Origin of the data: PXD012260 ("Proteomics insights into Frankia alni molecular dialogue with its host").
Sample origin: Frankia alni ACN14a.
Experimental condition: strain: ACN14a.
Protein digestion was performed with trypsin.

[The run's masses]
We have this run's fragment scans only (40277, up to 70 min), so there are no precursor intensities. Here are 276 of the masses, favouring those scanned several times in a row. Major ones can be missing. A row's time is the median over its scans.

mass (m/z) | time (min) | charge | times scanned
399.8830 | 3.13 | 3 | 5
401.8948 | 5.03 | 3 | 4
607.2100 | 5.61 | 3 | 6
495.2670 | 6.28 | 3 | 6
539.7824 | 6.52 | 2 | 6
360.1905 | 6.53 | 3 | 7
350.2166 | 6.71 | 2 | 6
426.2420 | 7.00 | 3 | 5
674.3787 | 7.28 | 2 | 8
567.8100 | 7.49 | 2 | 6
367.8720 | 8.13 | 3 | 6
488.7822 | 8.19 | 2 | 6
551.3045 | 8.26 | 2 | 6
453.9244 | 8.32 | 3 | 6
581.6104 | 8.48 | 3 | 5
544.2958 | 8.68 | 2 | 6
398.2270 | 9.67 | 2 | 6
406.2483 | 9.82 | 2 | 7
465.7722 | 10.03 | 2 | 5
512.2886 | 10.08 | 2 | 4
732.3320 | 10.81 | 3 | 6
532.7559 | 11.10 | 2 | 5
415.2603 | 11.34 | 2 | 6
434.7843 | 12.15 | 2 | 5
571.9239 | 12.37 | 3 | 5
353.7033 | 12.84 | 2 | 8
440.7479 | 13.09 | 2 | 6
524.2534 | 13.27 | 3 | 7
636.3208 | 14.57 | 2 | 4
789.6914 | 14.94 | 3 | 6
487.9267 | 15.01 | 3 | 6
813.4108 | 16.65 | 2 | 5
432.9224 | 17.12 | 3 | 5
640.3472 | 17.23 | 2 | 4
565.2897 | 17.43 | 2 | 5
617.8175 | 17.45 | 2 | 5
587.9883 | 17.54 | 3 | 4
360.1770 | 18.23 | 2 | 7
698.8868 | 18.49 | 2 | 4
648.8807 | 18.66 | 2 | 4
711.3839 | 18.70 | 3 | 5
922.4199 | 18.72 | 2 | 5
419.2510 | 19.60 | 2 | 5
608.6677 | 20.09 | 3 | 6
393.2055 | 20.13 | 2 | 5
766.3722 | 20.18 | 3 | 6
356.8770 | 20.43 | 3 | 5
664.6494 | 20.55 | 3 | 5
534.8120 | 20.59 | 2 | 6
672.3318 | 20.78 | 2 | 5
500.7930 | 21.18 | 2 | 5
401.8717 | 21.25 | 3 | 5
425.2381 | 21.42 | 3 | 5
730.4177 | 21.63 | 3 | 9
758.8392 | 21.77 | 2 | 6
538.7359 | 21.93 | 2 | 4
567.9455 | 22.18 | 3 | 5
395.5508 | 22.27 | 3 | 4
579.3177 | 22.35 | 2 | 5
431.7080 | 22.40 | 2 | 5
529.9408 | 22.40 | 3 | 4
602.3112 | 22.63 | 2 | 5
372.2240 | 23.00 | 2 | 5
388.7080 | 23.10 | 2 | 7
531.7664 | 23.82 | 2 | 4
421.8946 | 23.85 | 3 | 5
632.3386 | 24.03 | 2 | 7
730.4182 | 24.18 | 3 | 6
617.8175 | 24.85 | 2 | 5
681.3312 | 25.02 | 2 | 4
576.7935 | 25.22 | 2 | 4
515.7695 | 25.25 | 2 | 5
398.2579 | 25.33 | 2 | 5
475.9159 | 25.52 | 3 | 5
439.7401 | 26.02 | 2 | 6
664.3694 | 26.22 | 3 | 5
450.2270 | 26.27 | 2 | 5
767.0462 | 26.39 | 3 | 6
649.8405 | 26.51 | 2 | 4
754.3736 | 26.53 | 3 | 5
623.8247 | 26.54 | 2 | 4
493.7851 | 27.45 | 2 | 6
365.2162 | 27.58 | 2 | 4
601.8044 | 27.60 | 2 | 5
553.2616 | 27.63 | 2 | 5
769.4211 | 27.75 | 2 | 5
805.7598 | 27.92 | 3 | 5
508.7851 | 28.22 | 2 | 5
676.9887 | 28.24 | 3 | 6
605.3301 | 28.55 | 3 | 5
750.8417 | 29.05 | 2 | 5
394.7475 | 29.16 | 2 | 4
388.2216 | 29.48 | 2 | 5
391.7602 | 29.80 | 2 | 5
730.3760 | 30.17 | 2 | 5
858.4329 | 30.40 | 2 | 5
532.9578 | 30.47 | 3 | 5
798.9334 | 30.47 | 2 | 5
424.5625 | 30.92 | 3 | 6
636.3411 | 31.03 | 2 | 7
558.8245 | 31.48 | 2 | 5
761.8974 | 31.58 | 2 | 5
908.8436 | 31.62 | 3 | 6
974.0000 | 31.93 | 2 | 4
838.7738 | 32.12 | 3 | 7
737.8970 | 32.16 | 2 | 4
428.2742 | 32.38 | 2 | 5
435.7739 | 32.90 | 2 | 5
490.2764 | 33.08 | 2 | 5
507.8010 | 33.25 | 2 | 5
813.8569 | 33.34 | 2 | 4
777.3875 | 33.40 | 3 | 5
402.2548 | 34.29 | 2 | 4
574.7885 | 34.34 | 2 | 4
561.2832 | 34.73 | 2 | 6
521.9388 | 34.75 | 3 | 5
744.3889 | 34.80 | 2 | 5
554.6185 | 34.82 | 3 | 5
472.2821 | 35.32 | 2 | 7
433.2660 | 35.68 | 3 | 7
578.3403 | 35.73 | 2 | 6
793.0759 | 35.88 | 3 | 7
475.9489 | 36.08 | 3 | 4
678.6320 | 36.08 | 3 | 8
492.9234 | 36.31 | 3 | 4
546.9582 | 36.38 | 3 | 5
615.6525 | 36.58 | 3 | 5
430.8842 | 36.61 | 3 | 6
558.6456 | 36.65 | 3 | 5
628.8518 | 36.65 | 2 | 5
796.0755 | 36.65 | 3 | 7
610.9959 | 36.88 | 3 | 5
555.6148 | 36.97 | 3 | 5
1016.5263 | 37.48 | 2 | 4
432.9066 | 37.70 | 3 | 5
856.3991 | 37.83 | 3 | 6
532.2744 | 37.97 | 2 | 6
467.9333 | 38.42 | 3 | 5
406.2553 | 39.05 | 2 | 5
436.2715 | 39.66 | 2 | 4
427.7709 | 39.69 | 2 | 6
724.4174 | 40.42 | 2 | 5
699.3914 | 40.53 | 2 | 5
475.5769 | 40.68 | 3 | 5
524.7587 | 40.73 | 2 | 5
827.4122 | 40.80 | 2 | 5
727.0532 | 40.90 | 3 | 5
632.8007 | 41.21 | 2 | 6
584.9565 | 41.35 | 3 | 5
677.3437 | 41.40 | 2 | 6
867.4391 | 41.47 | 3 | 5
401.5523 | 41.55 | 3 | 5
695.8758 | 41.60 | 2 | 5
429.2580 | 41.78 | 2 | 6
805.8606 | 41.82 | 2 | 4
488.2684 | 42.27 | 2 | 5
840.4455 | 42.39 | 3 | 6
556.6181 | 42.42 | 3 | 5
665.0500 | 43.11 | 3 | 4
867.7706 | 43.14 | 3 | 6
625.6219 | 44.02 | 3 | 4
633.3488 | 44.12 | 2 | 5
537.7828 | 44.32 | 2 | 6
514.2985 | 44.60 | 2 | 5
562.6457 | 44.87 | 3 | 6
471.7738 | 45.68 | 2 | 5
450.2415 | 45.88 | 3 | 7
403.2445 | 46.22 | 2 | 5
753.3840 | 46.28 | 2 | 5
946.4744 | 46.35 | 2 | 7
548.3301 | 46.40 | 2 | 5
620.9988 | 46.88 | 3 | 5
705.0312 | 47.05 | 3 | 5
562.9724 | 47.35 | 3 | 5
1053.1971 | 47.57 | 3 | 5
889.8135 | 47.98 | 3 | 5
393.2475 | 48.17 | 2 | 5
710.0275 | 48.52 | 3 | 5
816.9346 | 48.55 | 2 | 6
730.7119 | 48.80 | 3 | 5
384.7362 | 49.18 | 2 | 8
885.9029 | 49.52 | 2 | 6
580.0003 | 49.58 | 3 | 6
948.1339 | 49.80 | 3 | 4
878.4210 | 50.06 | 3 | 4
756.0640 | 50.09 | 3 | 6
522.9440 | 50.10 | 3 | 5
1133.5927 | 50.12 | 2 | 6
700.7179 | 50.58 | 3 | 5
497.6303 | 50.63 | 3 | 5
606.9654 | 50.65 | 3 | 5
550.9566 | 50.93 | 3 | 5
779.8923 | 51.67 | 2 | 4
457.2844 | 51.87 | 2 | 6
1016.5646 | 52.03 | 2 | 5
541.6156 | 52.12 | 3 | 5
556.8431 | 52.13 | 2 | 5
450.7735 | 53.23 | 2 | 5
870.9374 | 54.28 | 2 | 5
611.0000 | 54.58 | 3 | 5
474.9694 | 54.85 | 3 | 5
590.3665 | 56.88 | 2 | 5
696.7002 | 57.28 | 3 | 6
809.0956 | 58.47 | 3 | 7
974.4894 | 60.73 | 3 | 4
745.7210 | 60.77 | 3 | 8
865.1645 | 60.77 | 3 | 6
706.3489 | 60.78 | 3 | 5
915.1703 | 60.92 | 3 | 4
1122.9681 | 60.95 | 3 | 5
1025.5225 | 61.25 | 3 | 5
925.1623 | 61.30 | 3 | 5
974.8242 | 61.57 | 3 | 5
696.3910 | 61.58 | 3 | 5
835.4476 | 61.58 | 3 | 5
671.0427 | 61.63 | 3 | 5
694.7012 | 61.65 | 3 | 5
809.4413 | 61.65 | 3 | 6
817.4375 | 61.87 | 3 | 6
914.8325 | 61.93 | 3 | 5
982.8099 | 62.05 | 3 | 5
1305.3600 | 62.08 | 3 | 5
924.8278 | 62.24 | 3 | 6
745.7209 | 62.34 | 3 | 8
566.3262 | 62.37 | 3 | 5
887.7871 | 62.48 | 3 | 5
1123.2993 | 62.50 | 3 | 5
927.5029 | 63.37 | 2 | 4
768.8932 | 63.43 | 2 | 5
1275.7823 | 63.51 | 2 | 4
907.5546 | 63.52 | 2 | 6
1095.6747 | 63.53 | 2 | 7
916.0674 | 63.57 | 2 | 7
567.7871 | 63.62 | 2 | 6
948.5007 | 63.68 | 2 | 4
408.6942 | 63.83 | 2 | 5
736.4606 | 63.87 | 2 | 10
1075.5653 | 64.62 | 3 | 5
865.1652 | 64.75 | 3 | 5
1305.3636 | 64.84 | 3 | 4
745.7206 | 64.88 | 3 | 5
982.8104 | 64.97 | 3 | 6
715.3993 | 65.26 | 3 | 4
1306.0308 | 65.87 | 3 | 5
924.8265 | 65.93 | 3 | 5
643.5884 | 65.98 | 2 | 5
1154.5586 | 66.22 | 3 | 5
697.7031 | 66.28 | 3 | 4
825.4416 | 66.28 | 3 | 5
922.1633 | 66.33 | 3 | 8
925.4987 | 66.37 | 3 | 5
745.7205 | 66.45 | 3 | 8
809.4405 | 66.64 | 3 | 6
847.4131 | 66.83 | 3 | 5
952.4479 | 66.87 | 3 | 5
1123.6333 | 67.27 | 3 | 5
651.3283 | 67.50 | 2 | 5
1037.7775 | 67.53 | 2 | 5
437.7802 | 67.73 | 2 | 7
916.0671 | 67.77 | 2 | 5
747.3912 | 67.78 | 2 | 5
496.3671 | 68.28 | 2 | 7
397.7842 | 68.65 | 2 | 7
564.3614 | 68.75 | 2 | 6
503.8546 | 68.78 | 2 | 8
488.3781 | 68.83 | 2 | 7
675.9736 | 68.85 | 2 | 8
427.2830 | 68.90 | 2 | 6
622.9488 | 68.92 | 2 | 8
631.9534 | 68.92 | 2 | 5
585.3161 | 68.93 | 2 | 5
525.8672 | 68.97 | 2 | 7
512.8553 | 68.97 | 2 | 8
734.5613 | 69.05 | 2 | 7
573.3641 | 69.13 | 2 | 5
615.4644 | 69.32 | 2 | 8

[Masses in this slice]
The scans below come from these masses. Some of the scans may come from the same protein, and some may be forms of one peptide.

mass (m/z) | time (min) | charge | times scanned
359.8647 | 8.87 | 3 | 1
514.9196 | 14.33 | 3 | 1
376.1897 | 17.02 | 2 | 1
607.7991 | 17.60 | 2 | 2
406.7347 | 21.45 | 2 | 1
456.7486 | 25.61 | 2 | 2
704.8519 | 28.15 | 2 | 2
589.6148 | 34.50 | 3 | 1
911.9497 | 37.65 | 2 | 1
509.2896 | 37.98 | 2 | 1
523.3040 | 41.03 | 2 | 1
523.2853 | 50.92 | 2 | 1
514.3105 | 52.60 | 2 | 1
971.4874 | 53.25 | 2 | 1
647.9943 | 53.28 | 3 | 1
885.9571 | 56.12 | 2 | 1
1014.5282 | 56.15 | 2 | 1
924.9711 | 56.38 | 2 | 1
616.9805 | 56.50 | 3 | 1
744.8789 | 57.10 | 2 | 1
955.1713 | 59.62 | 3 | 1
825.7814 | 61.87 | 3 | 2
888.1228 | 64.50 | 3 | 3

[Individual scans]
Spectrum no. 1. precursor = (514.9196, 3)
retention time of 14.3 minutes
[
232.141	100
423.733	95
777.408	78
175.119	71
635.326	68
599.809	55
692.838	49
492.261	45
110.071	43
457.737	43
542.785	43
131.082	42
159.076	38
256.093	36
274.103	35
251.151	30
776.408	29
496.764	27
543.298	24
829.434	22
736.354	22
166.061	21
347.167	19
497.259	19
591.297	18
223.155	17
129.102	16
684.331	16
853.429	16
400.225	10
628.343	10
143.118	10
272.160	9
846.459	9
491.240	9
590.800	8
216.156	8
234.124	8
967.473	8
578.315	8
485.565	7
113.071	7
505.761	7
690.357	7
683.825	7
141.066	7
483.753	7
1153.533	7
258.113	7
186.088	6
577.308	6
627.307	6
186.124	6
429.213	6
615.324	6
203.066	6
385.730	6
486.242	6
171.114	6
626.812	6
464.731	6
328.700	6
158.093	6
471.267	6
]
Peak annotations: 175.12 -> y(1), 232.14 -> y(2), 347.17 -> y(3), 846.46 -> y(7), 423.73 -> y(7)++, 492.26 -> y(8)++, 542.79 -> y(9)++, 599.81 -> y(10)++, 635.33 -> y(11)++, 692.84 -> y(12)++, 736.35 -> y(13)++, 491.24 -> y(13)+++, 159.08 -> b(2), 274.10 -> b(3), 158.09 -> y(1)-NH3, 486.24 -> y(4)-NH3, 829.43 -> y(7)-NH3, 483.75 -> y(8)-NH3++, 590.80 -> y(10)-H2O++, 591.30 -> y(10)-NH3++, 626.81 -> y(11)-NH3++, 684.33 -> y(12)-NH3++, 141.07 -> b(2)-H2O, 256.09 -> b(3)-H2O, 131.08 -> a(2), 186.09 -> internal AN, 203.07 -> internal SD, 615.32 -> internal PFVRD, 110.07 -> Imm-H
Ranking: {"ASDANTHPFVRDGR": "near certain"}
From: Glutamine amidotransferase type-2 domain-containing protein (FRAAL6624, Q0RBD9)

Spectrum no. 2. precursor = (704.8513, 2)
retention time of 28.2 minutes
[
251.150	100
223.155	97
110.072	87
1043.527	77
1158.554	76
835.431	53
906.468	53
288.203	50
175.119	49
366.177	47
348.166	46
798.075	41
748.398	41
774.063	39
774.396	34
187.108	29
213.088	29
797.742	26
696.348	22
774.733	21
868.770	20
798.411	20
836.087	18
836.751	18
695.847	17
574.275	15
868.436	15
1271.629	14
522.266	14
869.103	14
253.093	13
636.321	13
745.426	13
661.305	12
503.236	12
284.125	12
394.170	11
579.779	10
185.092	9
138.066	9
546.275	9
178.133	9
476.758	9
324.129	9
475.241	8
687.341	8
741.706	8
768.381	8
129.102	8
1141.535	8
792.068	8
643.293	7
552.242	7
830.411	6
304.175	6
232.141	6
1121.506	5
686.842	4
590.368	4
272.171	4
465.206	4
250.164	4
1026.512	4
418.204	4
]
Peak annotations: 175.12 -> y(1), 288.20 -> y(2), 748.40 -> y(6), 835.43 -> y(7), 906.47 -> y(8), 1043.53 -> y(9), 522.27 -> y(9)++, 1158.55 -> y(10), 579.78 -> y(10)++, 1271.63 -> y(11), 636.32 -> y(11)++, 251.15 -> b(2), 366.18 -> b(3), 503.24 -> b(4), 574.28 -> b(5), 661.31 -> b(6), 1121.51 -> b(10), 1141.54 -> y(10)-NH3, 348.17 -> b(3)-H2O, 643.29 -> b(6)-H2O, 223.16 -> a(2), 475.24 -> a(4), 546.28 -> a(5), 695.85 -> p-H2O++, 185.09 -> internal SP, 253.09 -> internal DH, 324.13 -> internal DHA, 110.07 -> Imm-H, 696.35 -> p-H2O++ iso1
Ranking: {"HLDHASPFSEIR": "near certain"}
From: Glutamine amidotransferase type-2 domain-containing protein (FRAAL6624, Q0RBD9)

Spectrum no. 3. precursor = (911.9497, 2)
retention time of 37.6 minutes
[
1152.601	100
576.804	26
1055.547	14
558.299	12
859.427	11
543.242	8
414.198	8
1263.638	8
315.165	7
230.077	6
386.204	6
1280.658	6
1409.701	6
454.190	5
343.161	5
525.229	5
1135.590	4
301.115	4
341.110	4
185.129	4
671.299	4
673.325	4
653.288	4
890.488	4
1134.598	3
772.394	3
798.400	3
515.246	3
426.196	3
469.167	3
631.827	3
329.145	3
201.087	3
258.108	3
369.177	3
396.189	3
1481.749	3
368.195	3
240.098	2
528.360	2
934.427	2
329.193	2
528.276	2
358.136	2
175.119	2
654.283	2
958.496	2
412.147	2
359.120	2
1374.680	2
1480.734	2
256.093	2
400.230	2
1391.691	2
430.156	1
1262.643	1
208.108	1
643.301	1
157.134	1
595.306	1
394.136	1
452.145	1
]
Peak annotations: 175.12 -> y(1), 329.19 -> y(3), 400.23 -> y(4), 558.30 -> y(6), 673.33 -> y(7), 772.39 -> y(8), 859.43 -> y(9), 958.50 -> y(10), 1055.55 -> y(11), 528.28 -> y(11)++, 1152.60 -> y(12), 576.80 -> y(12)++, 1280.66 -> y(13), 1409.70 -> y(14), 1480.73 -> y(15), 230.08 -> b(3), 343.16 -> b(4), 414.20 -> b(5), 543.24 -> b(6), 671.30 -> b(7), 1134.60 -> y(12)-H2O, 1262.64 -> y(13)-H2O, 1263.64 -> y(13)-NH3, 631.83 -> y(13)-H2O++, 1391.69 -> y(14)-H2O, 396.19 -> b(5)-H2O, 525.23 -> b(6)-H2O, 653.29 -> b(7)-H2O, 315.17 -> a(4), 386.20 -> a(5), 515.25 -> a(6), 643.30 -> a(7), 157.13 -> internal LA-CO, 185.13 -> internal LA, 201.09 -> internal AE, 240.10 -> internal EQ-H2O, 258.11 -> internal EQ, 329.15 -> internal AEQ, 426.20 -> internal AEQP, 595.31 -> internal PPVSVD, 1481.75 -> y(15) iso1
Ranking: {"GGDLAEQPPVSVDSAAGPR": "near certain"}
From: TetR-type transcriptional regulator (FRAAL1437, Q0RQS8)

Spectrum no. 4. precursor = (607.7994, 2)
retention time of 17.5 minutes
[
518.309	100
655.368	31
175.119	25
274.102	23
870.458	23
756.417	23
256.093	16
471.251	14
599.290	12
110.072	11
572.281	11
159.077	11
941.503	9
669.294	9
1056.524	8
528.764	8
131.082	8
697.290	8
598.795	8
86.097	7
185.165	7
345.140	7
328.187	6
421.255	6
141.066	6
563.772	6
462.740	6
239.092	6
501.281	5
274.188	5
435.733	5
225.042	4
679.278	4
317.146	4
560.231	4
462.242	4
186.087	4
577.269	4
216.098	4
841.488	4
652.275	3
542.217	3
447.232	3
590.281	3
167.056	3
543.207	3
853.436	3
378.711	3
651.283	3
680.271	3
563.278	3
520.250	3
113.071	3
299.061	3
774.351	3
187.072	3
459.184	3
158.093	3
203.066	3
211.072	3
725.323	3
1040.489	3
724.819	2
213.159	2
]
Compared with scan 1, the neutral mass is about 328.15 Da lighter. Shared peaks include scan 1's b(2), b(3) and y(1). Shifted by that mass, divided by the ion's charge: that scan's y(7) to 518.31 (y(4) here), y(8)++ to 328.19 (y(5)++ here), y(9)++ to 378.71 (y(6)++ here), y(10)++ to 435.73 (y(7)++ here), y(11)++ to 471.25 (y(8)++ here).
Peak annotations: 175.12 -> y(1), 274.19 -> y(2), 421.26 -> y(3), 518.31 -> y(4), 655.37 -> y(5), 328.19 -> y(5)++, 756.42 -> y(6), 378.71 -> y(6)++, 870.46 -> y(7), 435.73 -> y(7)++, 941.50 -> y(8), 471.25 -> y(8)++, 1056.52 -> y(9), 528.76 -> y(9)++, 572.28 -> y(10)++, 159.08 -> b(2), 274.10 -> b(3), 345.14 -> b(4), 459.18 -> b(5), 560.23 -> b(6), 697.29 -> b(7), 1040.49 -> b(10), 158.09 -> y(1)-NH3, 501.28 -> y(4)-NH3, 853.44 -> y(7)-NH3, 462.24 -> y(8)-H2O++, 462.74 -> y(8)-NH3++, 520.25 -> y(9)-NH3++, 563.28 -> y(10)-H2O++, 563.77 -> y(10)-NH3++, 141.07 -> b(2)-H2O, 256.09 -> b(3)-H2O, 542.22 -> b(6)-H2O, 543.21 -> b(6)-NH3, 679.28 -> b(7)-H2O, 131.08 -> a(2), 317.15 -> a(4), 669.29 -> a(7), 598.80 -> p-H2O++, 599.29 -> p-NH3++, 186.09 -> internal AN, 187.07 -> internal DA, 203.07 -> internal SD, 216.10 -> internal NT, 110.07 -> Imm-H
Ranking: {"ASDANTHPFVR": "near certain"}
From: Glutamine amidotransferase type-2 domain-containing protein (FRAAL6624, Q0RBD9)

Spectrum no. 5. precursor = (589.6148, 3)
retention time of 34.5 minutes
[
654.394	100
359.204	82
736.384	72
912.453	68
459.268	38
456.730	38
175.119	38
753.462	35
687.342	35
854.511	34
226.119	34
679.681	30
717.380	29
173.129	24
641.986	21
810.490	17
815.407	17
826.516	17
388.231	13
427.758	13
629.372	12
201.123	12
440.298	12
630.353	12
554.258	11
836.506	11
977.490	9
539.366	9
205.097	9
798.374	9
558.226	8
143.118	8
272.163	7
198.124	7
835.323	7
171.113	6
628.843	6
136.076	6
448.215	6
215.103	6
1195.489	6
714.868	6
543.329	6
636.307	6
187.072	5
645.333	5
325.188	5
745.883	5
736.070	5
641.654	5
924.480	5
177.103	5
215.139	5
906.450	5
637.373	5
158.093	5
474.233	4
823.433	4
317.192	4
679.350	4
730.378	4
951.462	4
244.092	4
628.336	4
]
Peak annotations: 175.12 -> y(1), 317.19 -> y(3), 388.23 -> y(4), 459.27 -> y(5), 629.37 -> y(7), 1195.49 -> b(12), 158.09 -> y(1)-NH3, 835.32 -> b(8)-H2O, 215.14 -> a(2)
Ranking: {"EIDAHDGDVGEGIAAAAR": "very likely"}
From: Glutamine amidotransferase type-2 domain-containing protein (FRAAL6624, Q0RBD9)
Likely interfering peptide: RAVIVDVTPQVNDPSR (3+, m/z 589.32): 359.20 -> y(3), 440.30 -> b(4), 474.23 -> y(4), 539.37 -> b(5), 654.39 -> b(6), 687.34 -> y(6), 753.46 -> b(7), 815.41 -> y(7), 854.51 -> b(8), 912.45 -> y(8)

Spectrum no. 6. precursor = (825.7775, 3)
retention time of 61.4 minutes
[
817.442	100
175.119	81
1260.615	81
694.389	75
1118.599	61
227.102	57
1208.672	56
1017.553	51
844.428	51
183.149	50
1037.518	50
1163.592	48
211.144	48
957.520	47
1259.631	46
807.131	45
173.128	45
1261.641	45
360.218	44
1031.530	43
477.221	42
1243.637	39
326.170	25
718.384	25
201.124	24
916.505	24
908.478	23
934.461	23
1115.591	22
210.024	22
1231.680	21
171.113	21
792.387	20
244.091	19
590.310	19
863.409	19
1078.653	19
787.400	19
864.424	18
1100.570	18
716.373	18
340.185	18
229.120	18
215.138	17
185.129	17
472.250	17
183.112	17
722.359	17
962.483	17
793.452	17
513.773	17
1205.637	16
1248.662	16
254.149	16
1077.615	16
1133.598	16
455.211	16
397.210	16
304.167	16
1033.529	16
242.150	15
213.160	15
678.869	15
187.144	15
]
Peak annotations: none
Ranking: unknown

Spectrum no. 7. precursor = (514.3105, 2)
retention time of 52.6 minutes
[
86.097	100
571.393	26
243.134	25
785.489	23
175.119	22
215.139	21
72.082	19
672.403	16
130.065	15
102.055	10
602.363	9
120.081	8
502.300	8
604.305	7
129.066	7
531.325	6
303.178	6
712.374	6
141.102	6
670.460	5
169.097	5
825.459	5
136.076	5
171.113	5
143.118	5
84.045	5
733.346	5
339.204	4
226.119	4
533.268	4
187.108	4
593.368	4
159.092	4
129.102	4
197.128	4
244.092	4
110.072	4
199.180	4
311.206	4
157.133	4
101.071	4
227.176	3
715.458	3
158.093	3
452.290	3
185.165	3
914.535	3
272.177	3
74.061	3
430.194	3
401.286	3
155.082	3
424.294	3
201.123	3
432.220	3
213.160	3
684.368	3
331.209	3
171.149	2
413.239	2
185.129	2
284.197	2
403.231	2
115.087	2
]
Peak annotations: 175.12 -> y(1), 403.23 -> y(3), 502.30 -> y(4), 672.40 -> y(6), 785.49 -> y(7), 914.54 -> y(8), 243.13 -> b(2), 413.24 -> b(4), 158.09 -> y(1)-NH3, 215.14 -> a(2), 185.17 -> internal IV-CO, 213.16 -> internal IV, 284.20 -> internal IGI, 72.08 -> Imm-V, 84.05 -> Imm-E-H2O, 86.10 -> Imm-L/I, 102.06 -> Imm-E
Ranking: {"IEIGIVLDR": "near certain"}
From: TetR-type transcriptional regulator (FRAAL1437, Q0RQS8)
Likely interfering peptide: IGPAIIELEATEQR (3+, m/z 513.95): 171.11 -> b(2), 303.18 -> y(2), 339.20 -> b(4), 432.22 -> y(3), 452.29 -> b(5), 533.27 -> y(4), 604.31 -> y(5), 733.35 -> y(6)

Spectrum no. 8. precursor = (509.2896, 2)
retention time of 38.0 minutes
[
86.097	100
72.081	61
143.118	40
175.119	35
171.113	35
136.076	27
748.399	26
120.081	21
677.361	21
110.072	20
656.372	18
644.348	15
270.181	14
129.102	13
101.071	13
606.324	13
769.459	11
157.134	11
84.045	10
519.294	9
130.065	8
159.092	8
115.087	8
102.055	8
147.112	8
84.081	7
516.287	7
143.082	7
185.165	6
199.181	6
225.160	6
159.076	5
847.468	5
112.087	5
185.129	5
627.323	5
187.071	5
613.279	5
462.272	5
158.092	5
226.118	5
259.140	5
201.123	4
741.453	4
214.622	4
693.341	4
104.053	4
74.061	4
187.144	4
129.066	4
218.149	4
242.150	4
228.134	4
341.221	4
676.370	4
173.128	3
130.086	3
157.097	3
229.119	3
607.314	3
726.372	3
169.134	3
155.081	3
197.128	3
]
Peak annotations: 147.11 -> y(1), 218.15 -> y(2), 462.27 -> y(4), 519.29 -> y(5), 606.32 -> y(6), 677.36 -> y(7), 748.40 -> y(8), 847.47 -> y(9), 171.11 -> b(2), 270.18 -> b(3), 341.22 -> b(4), 129.10 -> y(1)-H2O, 130.09 -> y(1)-NH3, 201.12 -> y(2)-NH3, 143.12 -> a(2), 115.09 -> internal AA-CO, 143.08 -> internal AA, 155.08 -> internal GP, 159.08 -> internal AS, 242.15 -> internal VAA, 72.08 -> Imm-V, 84.08 -> Imm-K-NH3, 86.10 -> Imm-L/I, 120.08 -> Imm-F
Ranking: {"GLVAASGPFAK": "near certain"}
From: site-specific DNA-methyltransferase (adenine-specific) (FRAAL6331, Q0RC73)
Likely interfering peptide: LRTVGELIQNQVR (3+, m/z 509.30): 175.12 -> y(1), 516.29 -> y(4), 644.35 -> y(5), 656.37 -> b(6), 769.46 -> b(7)

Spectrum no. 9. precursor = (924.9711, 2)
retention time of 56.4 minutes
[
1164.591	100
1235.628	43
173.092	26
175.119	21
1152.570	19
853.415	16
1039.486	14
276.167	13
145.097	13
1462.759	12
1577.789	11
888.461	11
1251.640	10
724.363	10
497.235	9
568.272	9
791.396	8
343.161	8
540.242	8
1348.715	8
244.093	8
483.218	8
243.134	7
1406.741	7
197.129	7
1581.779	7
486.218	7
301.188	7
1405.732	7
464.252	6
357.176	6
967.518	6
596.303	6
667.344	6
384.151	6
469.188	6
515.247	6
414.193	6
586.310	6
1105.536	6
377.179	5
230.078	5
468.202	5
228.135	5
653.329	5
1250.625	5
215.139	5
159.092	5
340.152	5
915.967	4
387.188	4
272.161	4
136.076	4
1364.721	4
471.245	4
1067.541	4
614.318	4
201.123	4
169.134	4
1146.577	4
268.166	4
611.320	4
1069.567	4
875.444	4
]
Peak annotations: 175.12 -> y(1), 377.18 -> y(3), 540.24 -> y(4), 653.33 -> y(5), 724.36 -> y(6), 1067.54 -> y(9), 1164.59 -> y(10), 1235.63 -> y(11), 1348.72 -> y(12), 1405.73 -> y(13), 1462.76 -> y(14), 1577.79 -> y(15), 173.09 -> b(2), 272.16 -> b(3), 387.19 -> b(4), 614.32 -> b(7), 1146.58 -> y(10)-H2O, 483.22 -> b(6)-H2O, 596.30 -> b(7)-H2O, 667.34 -> b(8)-H2O, 145.10 -> a(2), 915.97 -> p-H2O++, 197.13 -> internal TL-H2O, 215.14 -> internal TL, 228.14 -> internal GGL, 230.08 -> internal DGG, 243.13 -> internal LE, 343.16 -> internal AVDG, 136.08 -> Imm-Y, 1406.74 -> y(13) iso1
Ranking: {"TAVDGGLAPTLEALYSDR": "near certain"}
From: Sugar ABC transporter (Sugar-binding lipoprotein) (Maltodextrin-binding protein) (FRAAL3765, Q0RJA4)

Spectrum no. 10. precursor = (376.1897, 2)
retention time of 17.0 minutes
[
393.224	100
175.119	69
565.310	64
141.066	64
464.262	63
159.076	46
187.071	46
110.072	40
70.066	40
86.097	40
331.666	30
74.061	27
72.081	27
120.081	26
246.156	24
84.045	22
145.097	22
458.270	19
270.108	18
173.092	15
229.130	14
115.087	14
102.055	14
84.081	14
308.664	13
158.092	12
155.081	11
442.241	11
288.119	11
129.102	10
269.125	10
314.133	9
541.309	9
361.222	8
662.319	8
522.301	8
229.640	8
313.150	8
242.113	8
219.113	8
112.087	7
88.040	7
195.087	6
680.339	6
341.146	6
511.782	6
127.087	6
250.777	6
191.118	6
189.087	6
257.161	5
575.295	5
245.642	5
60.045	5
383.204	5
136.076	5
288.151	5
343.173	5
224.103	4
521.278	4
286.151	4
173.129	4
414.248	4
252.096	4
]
Peak annotations: 175.12 -> y(1), 246.16 -> y(2), 393.22 -> y(3), 464.26 -> y(4), 565.31 -> y(5), 680.34 -> y(6), 187.07 -> b(2), 288.12 -> b(3), 158.09 -> y(1)-NH3, 229.13 -> y(2)-NH3, 662.32 -> y(6)-H2O, 331.67 -> y(6)-H2O++, 270.11 -> b(3)-H2O, 341.15 -> b(4)-H2O, 159.08 -> a(2), 145.10 -> internal TA-CO, 155.08 -> internal TA-H2O, 173.09 -> internal TA, 191.12 -> internal AF-CO, 219.11 -> internal AF, 74.06 -> Imm-T, 88.04 -> Imm-D, 112.09 -> Imm-R-NH3, 120.08 -> Imm-F
Ranking: {"ADTAFAR": "near certain"}
From: Glutamine amidotransferase type-2 domain-containing protein (FRAAL6624, Q0RBD9)

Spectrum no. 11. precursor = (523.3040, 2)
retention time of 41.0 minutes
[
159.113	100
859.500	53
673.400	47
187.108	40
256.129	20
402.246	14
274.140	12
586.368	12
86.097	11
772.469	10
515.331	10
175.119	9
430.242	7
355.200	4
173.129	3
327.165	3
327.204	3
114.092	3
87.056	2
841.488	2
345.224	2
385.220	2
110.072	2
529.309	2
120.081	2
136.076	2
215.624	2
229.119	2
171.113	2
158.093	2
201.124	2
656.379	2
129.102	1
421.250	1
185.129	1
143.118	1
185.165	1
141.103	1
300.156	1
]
Peak annotations: 175.12 -> y(1), 345.22 -> y(3), 402.25 -> y(4), 515.33 -> y(5), 586.37 -> y(6), 673.40 -> y(7), 772.47 -> y(8), 859.50 -> y(9), 187.11 -> b(2), 274.14 -> b(3), 158.09 -> y(1)-NH3, 385.22 -> y(4)-NH3, 656.38 -> y(7)-NH3, 841.49 -> y(9)-H2O, 421.25 -> y(9)-H2O++, 256.13 -> b(3)-H2O, 355.20 -> b(4)-H2O, 159.11 -> a(2), 143.12 -> internal LG-CO, 171.11 -> internal LG, 185.13 -> internal AL, 86.10 -> Imm-L/I
Ranking: {"SVSVSALGGLR": "near certain"}
From: Sugar ABC transporter (Sugar-binding lipoprotein) (Maltodextrin-binding protein) (FRAAL3765, Q0RJA4)

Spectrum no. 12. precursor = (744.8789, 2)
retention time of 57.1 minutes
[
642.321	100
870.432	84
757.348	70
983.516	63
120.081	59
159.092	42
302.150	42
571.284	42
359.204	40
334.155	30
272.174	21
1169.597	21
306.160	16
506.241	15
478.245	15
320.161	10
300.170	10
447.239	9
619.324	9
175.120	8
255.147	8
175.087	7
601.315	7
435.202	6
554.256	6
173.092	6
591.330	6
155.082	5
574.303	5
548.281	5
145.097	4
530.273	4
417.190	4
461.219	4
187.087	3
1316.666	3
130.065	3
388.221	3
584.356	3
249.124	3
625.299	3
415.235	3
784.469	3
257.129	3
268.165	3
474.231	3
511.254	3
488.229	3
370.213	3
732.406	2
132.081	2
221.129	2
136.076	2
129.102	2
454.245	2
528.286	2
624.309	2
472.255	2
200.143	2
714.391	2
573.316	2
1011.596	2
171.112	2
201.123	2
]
Peak annotations: 175.12 -> y(1), 272.17 -> y(2), 359.20 -> y(3), 474.23 -> y(4), 571.28 -> y(5), 642.32 -> y(6), 757.35 -> y(7), 870.43 -> y(8), 983.52 -> y(9), 1169.60 -> y(10), 1316.67 -> y(11), 173.09 -> b(2), 320.16 -> b(3), 506.24 -> b(4), 619.32 -> b(5), 732.41 -> b(6), 255.15 -> y(2)-NH3, 554.26 -> y(5)-NH3, 624.31 -> y(6)-H2O, 625.30 -> y(6)-NH3, 155.08 -> b(2)-H2O, 302.15 -> b(3)-H2O, 488.23 -> b(4)-H2O, 601.32 -> b(5)-H2O, 145.10 -> a(2), 478.25 -> a(4), 591.33 -> a(5), 221.13 -> internal TF-CO, 249.12 -> internal TF, 300.17 -> internal WL, 306.16 -> internal FW-CO, 334.16 -> internal FW, 417.19 -> internal TFW-H2O, 435.20 -> internal TFW, 447.24 -> internal FWL, 528.29 -> internal WLLD, 120.08 -> Imm-F, 159.09 -> Imm-W
Ranking: {"ATFWLLDAPDSPR": "near certain"}
From: Glutamine amidotransferase type-2 domain-containing protein (FRAAL6624, Q0RBD9)

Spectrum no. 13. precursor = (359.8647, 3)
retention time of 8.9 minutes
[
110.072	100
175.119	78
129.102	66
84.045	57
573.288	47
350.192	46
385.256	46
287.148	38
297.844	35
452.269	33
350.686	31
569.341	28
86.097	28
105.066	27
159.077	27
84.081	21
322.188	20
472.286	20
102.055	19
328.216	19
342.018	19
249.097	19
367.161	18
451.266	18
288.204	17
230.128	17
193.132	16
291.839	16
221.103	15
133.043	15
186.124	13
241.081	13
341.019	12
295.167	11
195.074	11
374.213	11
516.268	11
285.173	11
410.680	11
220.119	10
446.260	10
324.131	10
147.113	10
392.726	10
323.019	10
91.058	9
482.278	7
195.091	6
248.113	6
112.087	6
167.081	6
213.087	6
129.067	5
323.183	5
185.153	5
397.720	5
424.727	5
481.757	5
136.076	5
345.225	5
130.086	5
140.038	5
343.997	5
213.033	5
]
Peak annotations: 175.12 -> y(1), 288.20 -> y(2), 385.26 -> y(3), 193.13 -> y(3)++, 472.29 -> y(4), 569.34 -> y(5), 285.17 -> y(5)++, 446.26 -> y(8)++, 297.84 -> y(8)+++, 324.13 -> b(3), 159.08 -> a(2), 323.18 -> internal HGK, 84.08 -> Imm-K-NH3, 86.10 -> Imm-L/I, 110.07 -> Imm-H, 112.09 -> Imm-R-NH3
Ranking: {"DAHGKPSPLR": "near certain"}
From: site-specific DNA-methyltransferase (adenine-specific) (FRAAL6331, Q0RC73)

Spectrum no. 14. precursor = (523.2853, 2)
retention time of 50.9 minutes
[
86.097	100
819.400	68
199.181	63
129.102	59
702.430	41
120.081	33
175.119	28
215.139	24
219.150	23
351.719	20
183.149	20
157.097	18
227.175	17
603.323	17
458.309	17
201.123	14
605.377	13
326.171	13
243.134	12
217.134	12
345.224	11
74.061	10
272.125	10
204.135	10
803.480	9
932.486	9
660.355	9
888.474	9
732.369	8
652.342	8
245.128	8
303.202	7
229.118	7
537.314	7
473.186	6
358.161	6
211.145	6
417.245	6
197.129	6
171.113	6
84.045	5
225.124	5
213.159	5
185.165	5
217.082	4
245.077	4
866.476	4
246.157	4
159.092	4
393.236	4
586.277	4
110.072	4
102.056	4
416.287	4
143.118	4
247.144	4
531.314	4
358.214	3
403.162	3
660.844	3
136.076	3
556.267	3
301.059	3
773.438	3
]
Peak annotations: 175.12 -> y(1), 417.25 -> y(3), 603.32 -> y(4), 732.37 -> y(5), 819.40 -> y(6), 932.49 -> y(7), 227.18 -> b(2), 199.18 -> a(2), 403.16 -> internal SEW, 84.05 -> Imm-E-H2O, 86.10 -> Imm-L/I, 102.06 -> Imm-E, 159.09 -> Imm-W
Ranking: {"LLSEWLER": "near certain"}
From: TetR-type transcriptional regulator (FRAAL1437, Q0RQS8)
Likely interfering peptide: GVDIEDLVGK (2+, m/z 522.78): 157.10 -> b(2), 204.14 -> y(2), 272.13 -> b(3), 303.20 -> y(3), 416.29 -> y(4), 531.31 -> y(5), 660.36 -> y(6), 773.44 -> y(7)

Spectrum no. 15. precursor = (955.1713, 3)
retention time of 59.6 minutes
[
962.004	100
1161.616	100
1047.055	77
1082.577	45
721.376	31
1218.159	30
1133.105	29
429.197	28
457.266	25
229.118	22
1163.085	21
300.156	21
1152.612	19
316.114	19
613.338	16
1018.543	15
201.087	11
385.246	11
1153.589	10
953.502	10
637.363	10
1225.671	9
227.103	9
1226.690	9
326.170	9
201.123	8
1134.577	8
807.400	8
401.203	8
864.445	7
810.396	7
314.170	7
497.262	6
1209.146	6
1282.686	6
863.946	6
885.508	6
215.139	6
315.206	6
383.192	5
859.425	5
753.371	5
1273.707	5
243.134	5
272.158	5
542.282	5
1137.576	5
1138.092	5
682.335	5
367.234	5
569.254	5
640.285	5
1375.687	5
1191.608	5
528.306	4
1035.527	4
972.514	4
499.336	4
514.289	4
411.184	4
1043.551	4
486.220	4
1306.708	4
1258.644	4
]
Peak annotations: 1225.67 -> y(10), 613.34 -> y(10)++, 721.38 -> y(12)++, 807.40 -> y(14)++, 863.95 -> y(15)++, 962.00 -> y(17)++, 1018.54 -> y(18)++, 1047.06 -> y(19)++, 1082.58 -> y(20)++, 1133.11 -> y(21)++, 1161.62 -> y(22)++, 1218.16 -> y(23)++, 229.12 -> b(2), 300.16 -> b(3), 429.20 -> b(4), 542.28 -> b(5), 1152.61 -> y(22)-H2O++, 1209.15 -> y(23)-H2O++, 411.18 -> b(4)-H2O, 682.34 -> b(7)-H2O, 753.37 -> b(8)-H2O, 810.40 -> b(9)-H2O, 201.12 -> a(2), 272.16 -> a(3), 401.20 -> a(4), 514.29 -> a(5), 201.09 -> internal AE, 215.14 -> internal EL-CO, 243.13 -> internal EL, 314.17 -> internal AEL, 316.11 -> internal DAE, 367.23 -> internal GLPV, 385.25 -> internal ALVT, 864.45 -> y(15)++ iso1
Ranking: {"LDAELGTAGLPVLGDTDSERFFALVTR": "very likely"}
From: Glutamine amidotransferase type-2 domain-containing protein (FRAAL6624, Q0RBD9)
Likely interfering peptide: GRPTPVGTLTLLVDEGSQALAQQEIDR (3+, m/z 955.51): 859.43 -> y(7), 972.51 -> y(8), 1043.55 -> y(9), 1258.64 -> y(11)

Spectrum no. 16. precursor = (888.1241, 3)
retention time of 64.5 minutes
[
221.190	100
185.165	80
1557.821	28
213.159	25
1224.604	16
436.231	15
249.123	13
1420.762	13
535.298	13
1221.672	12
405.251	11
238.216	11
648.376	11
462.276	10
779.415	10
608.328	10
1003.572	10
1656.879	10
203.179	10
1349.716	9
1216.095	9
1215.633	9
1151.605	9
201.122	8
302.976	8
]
Peak annotations: none
Ranking: unknown
Part of the spectrum fits: LVDDGDFLEVHAQFAQNLIVGFGR (3+, m/z 887.46): 213.16 -> b(2), 436.23 -> y(4), 535.30 -> y(5), 1003.57 -> y(9), 1221.67 -> y(11), 1420.76 -> y(13), 1557.82 -> y(14)

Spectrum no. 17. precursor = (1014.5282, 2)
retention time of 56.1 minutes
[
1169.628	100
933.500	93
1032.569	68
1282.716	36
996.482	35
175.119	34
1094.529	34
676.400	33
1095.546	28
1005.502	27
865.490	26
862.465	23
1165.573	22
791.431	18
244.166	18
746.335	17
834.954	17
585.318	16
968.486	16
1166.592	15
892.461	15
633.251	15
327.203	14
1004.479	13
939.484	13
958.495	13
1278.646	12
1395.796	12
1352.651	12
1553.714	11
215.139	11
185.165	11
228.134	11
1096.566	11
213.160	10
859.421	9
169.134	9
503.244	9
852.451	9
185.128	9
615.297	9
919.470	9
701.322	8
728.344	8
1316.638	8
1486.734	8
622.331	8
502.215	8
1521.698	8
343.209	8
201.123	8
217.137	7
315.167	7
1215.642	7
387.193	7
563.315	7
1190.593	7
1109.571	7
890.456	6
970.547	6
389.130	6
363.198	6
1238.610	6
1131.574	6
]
Peak annotations: 175.12 -> y(1), 363.20 -> y(3), 563.32 -> y(5), 676.40 -> y(6), 791.43 -> y(7), 862.47 -> y(8), 933.50 -> y(9), 1032.57 -> y(10), 1169.63 -> y(11), 585.32 -> y(11)++, 1282.72 -> y(12), 1395.80 -> y(13), 834.95 -> y(16)++, 892.46 -> y(17)++, 633.25 -> b(6), 746.34 -> b(7), 859.42 -> b(8), 996.48 -> b(9), 1095.55 -> b(10), 1166.59 -> b(11), 1352.65 -> b(13), 217.14 -> a(2), 968.49 -> a(9), 201.12 -> internal TV, 215.14 -> internal LT, 389.13 -> internal DSGE
Ranking: {"LMDSGELLHVAADLTVTSR": "near certain"}
From: Glutamine amidotransferase type-2 domain-containing protein (FRAAL6624, Q0RBD9)

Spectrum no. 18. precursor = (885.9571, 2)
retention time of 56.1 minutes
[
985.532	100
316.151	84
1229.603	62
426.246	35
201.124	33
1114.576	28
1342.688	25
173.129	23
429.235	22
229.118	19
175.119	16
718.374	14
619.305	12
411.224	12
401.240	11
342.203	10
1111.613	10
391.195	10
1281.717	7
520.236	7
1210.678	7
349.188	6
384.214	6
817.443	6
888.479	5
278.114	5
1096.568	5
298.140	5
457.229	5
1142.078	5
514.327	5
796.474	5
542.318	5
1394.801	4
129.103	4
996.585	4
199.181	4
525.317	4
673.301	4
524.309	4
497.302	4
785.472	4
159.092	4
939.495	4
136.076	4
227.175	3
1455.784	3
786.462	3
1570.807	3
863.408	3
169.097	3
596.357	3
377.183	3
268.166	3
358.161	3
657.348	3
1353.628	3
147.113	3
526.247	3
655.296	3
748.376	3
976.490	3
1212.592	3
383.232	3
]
Peak annotations: 175.12 -> y(1), 391.20 -> y(3), 520.24 -> y(4), 619.31 -> y(5), 718.37 -> y(6), 817.44 -> y(7), 888.48 -> y(8), 985.53 -> y(9), 1114.58 -> y(10), 1229.60 -> y(11), 1342.69 -> y(12), 1455.78 -> y(13), 1570.81 -> y(14), 201.12 -> b(2), 316.15 -> b(3), 429.24 -> b(4), 542.32 -> b(5), 657.35 -> b(6), 1096.57 -> y(10)-H2O, 298.14 -> b(3)-H2O, 411.22 -> b(4)-H2O, 524.31 -> b(5)-H2O, 173.13 -> a(2), 401.24 -> a(4), 514.33 -> a(5), 169.10 -> internal PA, 199.18 -> internal LL-CO, 227.18 -> internal LL, 229.12 -> internal LD, 268.17 -> internal PAV, 342.20 -> internal LDL, 358.16 -> internal LDE, 457.23 -> internal DLLD
Ranking: {"SLDLLDEPAVVVESER": "near certain"}
From: Glutamine amidotransferase type-2 domain-containing protein (FRAAL6624, Q0RBD9)

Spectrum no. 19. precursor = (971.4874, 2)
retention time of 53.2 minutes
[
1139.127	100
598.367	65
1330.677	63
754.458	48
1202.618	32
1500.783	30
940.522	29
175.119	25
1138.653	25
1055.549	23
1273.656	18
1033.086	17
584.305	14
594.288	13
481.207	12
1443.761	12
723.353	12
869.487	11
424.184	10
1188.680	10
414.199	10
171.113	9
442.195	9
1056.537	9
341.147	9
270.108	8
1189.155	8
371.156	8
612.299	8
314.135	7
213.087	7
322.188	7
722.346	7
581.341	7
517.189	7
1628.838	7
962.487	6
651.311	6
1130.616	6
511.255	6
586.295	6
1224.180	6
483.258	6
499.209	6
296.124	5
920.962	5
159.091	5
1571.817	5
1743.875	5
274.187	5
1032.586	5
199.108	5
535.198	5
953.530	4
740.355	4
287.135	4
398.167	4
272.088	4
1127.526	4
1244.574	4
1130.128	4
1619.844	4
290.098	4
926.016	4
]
Peak annotations: 175.12 -> y(1), 274.19 -> y(2), 598.37 -> y(5), 754.46 -> y(7), 869.49 -> y(8), 940.52 -> y(9), 1055.55 -> y(10), 1202.62 -> y(11), 1273.66 -> y(12), 1330.68 -> y(13), 1443.76 -> y(14), 1500.78 -> y(15), 1571.82 -> y(16), 1628.84 -> y(17), 1743.88 -> y(18), 920.96 -> y(19)++, 199.11 -> b(2), 314.14 -> b(3), 371.16 -> b(4), 442.20 -> b(5), 612.30 -> b(7), 740.36 -> b(9), 581.34 -> y(5)-NH3, 296.12 -> b(3)-H2O, 424.18 -> b(5)-H2O, 481.21 -> b(6)-H2O, 594.29 -> b(7)-H2O, 651.31 -> b(8)-H2O, 722.35 -> b(9)-H2O, 171.11 -> a(2), 414.20 -> a(5), 584.31 -> a(7), 962.49 -> p-H2O++, 213.09 -> internal PD, 270.11 -> internal PDG, 341.15 -> internal PDGA, 398.17 -> internal PDGAG, 511.26 -> internal PDGAGL
Ranking: {"TPDGAGLGAFDADGVPQVVR": "near certain"}
From: Glutamine amidotransferase type-2 domain-containing protein (FRAAL6624, Q0RBD9)

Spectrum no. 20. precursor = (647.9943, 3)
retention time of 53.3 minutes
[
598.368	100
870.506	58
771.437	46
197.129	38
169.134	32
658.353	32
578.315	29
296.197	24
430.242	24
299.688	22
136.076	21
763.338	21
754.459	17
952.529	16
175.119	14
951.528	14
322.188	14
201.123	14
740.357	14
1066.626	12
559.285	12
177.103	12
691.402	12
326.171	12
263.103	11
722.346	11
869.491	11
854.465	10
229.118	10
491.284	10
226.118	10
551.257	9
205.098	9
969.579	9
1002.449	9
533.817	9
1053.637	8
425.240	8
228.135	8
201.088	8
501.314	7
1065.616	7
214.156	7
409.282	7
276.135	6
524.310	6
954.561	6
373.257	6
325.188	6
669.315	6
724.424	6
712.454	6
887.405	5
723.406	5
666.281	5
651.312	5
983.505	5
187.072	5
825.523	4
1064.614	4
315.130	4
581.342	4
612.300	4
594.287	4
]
Same neutral mass as scan 19, at another charge and at about the same time. The peaks in common include that scan's b(7), b(9), y(1), y(5), y(7) and y(8).
Peak annotations: 175.12 -> y(1), 373.26 -> y(3), 501.31 -> y(4), 598.37 -> y(5), 299.69 -> y(5)++, 754.46 -> y(7), 869.49 -> y(8), 612.30 -> b(7), 669.32 -> b(8), 740.36 -> b(9), 1002.45 -> b(11), 581.34 -> y(5)-NH3, 594.29 -> b(7)-H2O, 651.31 -> b(8)-H2O, 722.35 -> b(9)-H2O, 228.14 -> internal GLG, 276.14 -> internal GAF, 325.19 -> internal VPQ
Ranking: {"TPDGAGLGAFDADGVPQVVR": "near certain"}
From: Glutamine amidotransferase type-2 domain-containing protein (FRAAL6624, Q0RBD9)
Likely interfering peptide: VRGLEPAVELLPDGGDFR (3+, m/z 647.34): 322.19 -> y(2), 551.26 -> y(5), 666.28 -> y(6), 763.34 -> y(7), 951.53 -> b(9), 1064.61 -> b(10)

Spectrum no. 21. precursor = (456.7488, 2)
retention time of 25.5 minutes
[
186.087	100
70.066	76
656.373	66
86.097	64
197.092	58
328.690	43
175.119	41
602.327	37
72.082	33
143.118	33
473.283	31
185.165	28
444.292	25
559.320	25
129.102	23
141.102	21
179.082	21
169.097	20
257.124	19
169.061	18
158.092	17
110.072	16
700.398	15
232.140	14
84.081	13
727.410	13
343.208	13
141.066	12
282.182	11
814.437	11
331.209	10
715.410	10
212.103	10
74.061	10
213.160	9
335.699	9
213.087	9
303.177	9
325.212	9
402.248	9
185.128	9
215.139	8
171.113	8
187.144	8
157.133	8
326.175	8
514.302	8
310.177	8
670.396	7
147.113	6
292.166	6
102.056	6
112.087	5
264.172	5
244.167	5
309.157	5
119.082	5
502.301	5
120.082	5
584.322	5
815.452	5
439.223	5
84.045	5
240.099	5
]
Peak annotations: 175.12 -> y(1), 232.14 -> y(2), 331.21 -> y(3), 444.29 -> y(4), 559.32 -> y(5), 656.37 -> y(6), 328.69 -> y(6)++, 727.41 -> y(7), 186.09 -> b(2), 257.12 -> b(3), 169.06 -> b(2)-NH3, 240.10 -> b(3)-NH3, 158.09 -> a(2), 141.10 -> internal AP-CO, 169.10 -> internal AP, 185.17 -> internal LV-CO, 213.09 -> internal PD, 213.16 -> internal LV, 70.07 -> Imm-P, 72.08 -> Imm-V, 86.10 -> Imm-L/I, 112.09 -> Imm-R-NH3
Ranking: {"ANAPDLVGR": "near certain"}
From: Sugar ABC transporter (Sugar-binding lipoprotein) (Maltodextrin-binding protein) (FRAAL3765, Q0RJA4)

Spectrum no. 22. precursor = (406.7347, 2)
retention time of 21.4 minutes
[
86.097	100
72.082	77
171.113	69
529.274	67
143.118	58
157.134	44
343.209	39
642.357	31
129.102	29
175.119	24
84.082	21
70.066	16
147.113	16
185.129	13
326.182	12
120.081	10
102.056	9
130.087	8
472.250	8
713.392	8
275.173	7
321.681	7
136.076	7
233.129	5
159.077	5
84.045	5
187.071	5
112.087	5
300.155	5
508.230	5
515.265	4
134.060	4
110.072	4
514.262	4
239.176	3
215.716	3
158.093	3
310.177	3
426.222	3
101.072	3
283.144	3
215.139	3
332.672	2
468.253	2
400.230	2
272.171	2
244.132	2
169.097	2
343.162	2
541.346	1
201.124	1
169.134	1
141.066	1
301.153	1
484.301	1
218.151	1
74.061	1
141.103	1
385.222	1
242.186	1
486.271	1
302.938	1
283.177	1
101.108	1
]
Peak annotations: 175.12 -> y(1), 343.21 -> y(3), 472.25 -> y(4), 529.27 -> y(5), 642.36 -> y(6), 321.68 -> y(6)++, 713.39 -> y(7), 171.11 -> b(2), 158.09 -> y(1)-NH3, 326.18 -> y(3)-NH3, 143.12 -> a(2), 141.10 -> internal PA-CO, 157.13 -> internal AL-CO, 159.08 -> internal GE-CO, 169.10 -> internal PA, 185.13 -> internal AL, 187.07 -> internal GE, 300.16 -> internal LGE, 70.07 -> Imm-P, 72.08 -> Imm-V, 84.05 -> Imm-E-H2O, 86.10 -> Imm-L/I, 102.06 -> Imm-E, 112.09 -> Imm-R-NH3
Ranking: {"VALGEPAR": "near certain"}
From: Sugar ABC transporter (Sugar-binding lipoprotein) (Maltodextrin-binding protein) (FRAAL3765, Q0RJA4)

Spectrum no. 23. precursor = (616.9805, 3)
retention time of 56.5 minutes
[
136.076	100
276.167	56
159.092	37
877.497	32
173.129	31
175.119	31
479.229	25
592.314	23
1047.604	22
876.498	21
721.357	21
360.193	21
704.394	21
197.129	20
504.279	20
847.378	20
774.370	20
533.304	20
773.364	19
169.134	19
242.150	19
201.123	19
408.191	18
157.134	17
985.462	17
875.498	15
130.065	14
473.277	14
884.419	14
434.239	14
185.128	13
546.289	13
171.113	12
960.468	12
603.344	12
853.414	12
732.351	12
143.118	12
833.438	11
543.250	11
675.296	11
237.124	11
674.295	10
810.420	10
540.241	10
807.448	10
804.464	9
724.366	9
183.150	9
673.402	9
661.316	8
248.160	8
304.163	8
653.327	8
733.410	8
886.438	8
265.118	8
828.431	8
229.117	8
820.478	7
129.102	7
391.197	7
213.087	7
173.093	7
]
The same neutral mass as scan 9, in a different charge state and at about the same time. Shared peaks include scan 9's b(2), y(1), y(4), y(5) and y(6).
Peak annotations: 175.12 -> y(1), 540.24 -> y(4), 653.33 -> y(5), 724.37 -> y(6), 853.41 -> y(7), 173.09 -> b(2), 136.08 -> Imm-Y
Ranking: {"TAVDGGLAPTLEALYSDR": "very likely"}
From: Sugar ABC transporter (Sugar-binding lipoprotein) (Maltodextrin-binding protein) (FRAAL3765, Q0RJA4)
Likely interfering peptide: GAYPVYLVTYEIAC(cam)TK (3+, m/z 616.65): 248.16 -> y(2), 408.19 -> y(3), 479.23 -> y(4), 592.31 -> y(5), 721.36 -> y(6), 884.42 -> y(7), 985.46 -> y(8)

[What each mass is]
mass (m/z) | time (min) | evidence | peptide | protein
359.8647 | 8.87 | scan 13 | DAHGKPSPLR | site-specific DNA-methyltransferase (adenine-specific) (Q0RC73)
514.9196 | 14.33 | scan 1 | ASDANTHPFVRDGR | Glutamine amidotransferase type-2 domain-containing protein (Q0RBD9)
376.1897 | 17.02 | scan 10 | ADTAFAR | Glutamine amidotransferase type-2 domain-containing protein (Q0RBD9)
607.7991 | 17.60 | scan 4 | ASDANTHPFVR | Glutamine amidotransferase type-2 domain-containing protein (Q0RBD9)
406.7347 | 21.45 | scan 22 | VALGEPAR | Sugar ABC transporter (Sugar-binding lipoprotein) (Maltodextrin-binding protein) (Q0RJA4)
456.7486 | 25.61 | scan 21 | ANAPDLVGR | Sugar ABC transporter (Sugar-binding lipoprotein) (Maltodextrin-binding protein) (Q0RJA4)
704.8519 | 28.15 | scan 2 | HLDHASPFSEIR | Glutamine amidotransferase type-2 domain-containing protein (Q0RBD9)
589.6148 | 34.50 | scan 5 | EIDAHDGDVGEGIAAAAR | Glutamine amidotransferase type-2 domain-containing protein (Q0RBD9)
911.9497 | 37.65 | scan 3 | GGDLAEQPPVSVDSAAGPR | TetR-type transcriptional regulator (Q0RQS8)
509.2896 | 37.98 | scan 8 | GLVAASGPFAK | site-specific DNA-methyltransferase (adenine-specific) (Q0RC73)
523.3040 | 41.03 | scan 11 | SVSVSALGGLR | Sugar ABC transporter (Sugar-binding lipoprotein) (Maltodextrin-binding protein) (Q0RJA4)
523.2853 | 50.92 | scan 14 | LLSEWLER | TetR-type transcriptional regulator (Q0RQS8)
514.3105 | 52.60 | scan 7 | IEIGIVLDR | TetR-type transcriptional regulator (Q0RQS8)
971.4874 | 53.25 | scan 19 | TPDGAGLGAFDADGVPQVVR | Glutamine amidotransferase type-2 domain-containing protein (Q0RBD9)
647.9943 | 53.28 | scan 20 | TPDGAGLGAFDADGVPQVVR | Glutamine amidotransferase type-2 domain-containing protein (Q0RBD9)
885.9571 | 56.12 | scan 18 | SLDLLDEPAVVVESER | Glutamine amidotransferase type-2 domain-containing protein (Q0RBD9)
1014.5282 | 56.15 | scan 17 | LMDSGELLHVAADLTVTSR | Glutamine amidotransferase type-2 domain-containing protein (Q0RBD9)
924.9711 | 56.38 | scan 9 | TAVDGGLAPTLEALYSDR | Sugar ABC transporter (Sugar-binding lipoprotein) (Maltodextrin-binding protein) (Q0RJA4)
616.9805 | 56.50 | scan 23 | TAVDGGLAPTLEALYSDR | Sugar ABC transporter (Sugar-binding lipoprotein) (Maltodextrin-binding protein) (Q0RJA4)
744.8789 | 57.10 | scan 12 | ATFWLLDAPDSPR | Glutamine amidotransferase type-2 domain-containing protein (Q0RBD9)
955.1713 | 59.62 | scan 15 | LDAELGTAGLPVLGDTDSERFFALVTR | Glutamine amidotransferase type-2 domain-containing protein (Q0RBD9)
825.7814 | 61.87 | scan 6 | unknown | -
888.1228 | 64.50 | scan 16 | unknown | -

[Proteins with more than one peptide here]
- Scans 1, 2, 4, 5, 10, 12, 15, 17, 18, 19 and 20: 10 peptides of Glutamine amidotransferase type-2 domain-containing protein (FRAAL6624, Q0RBD9). These scans cover residues 16-28, 34-53, 60-66, 88-101, 115-159, 205-216, 219-234 and 243-261 of its 296 residues.
- Scans 3, 7 and 14: 3 peptides of TetR-type transcriptional regulator (FRAAL1437, Q0RQS8). These scans cover residues 139-146, 187-195 and 203-221 of its 224 residues.
- Scans 8 and 13: 2 peptides of site-specific DNA-methyltransferase (adenine-specific) (FRAAL6331, Q0RC73). These scans cover residues 36-56 of its 1594 residues.
- Scans 9, 11, 21, 22 and 23: 4 peptides of Sugar ABC transporter (Sugar-binding lipoprotein) (Maltodextrin-binding protein) (FRAAL3765, Q0RJA4). These scans cover residues 179-186, 237-245, 297-314 and 359-369 of its 383 residues.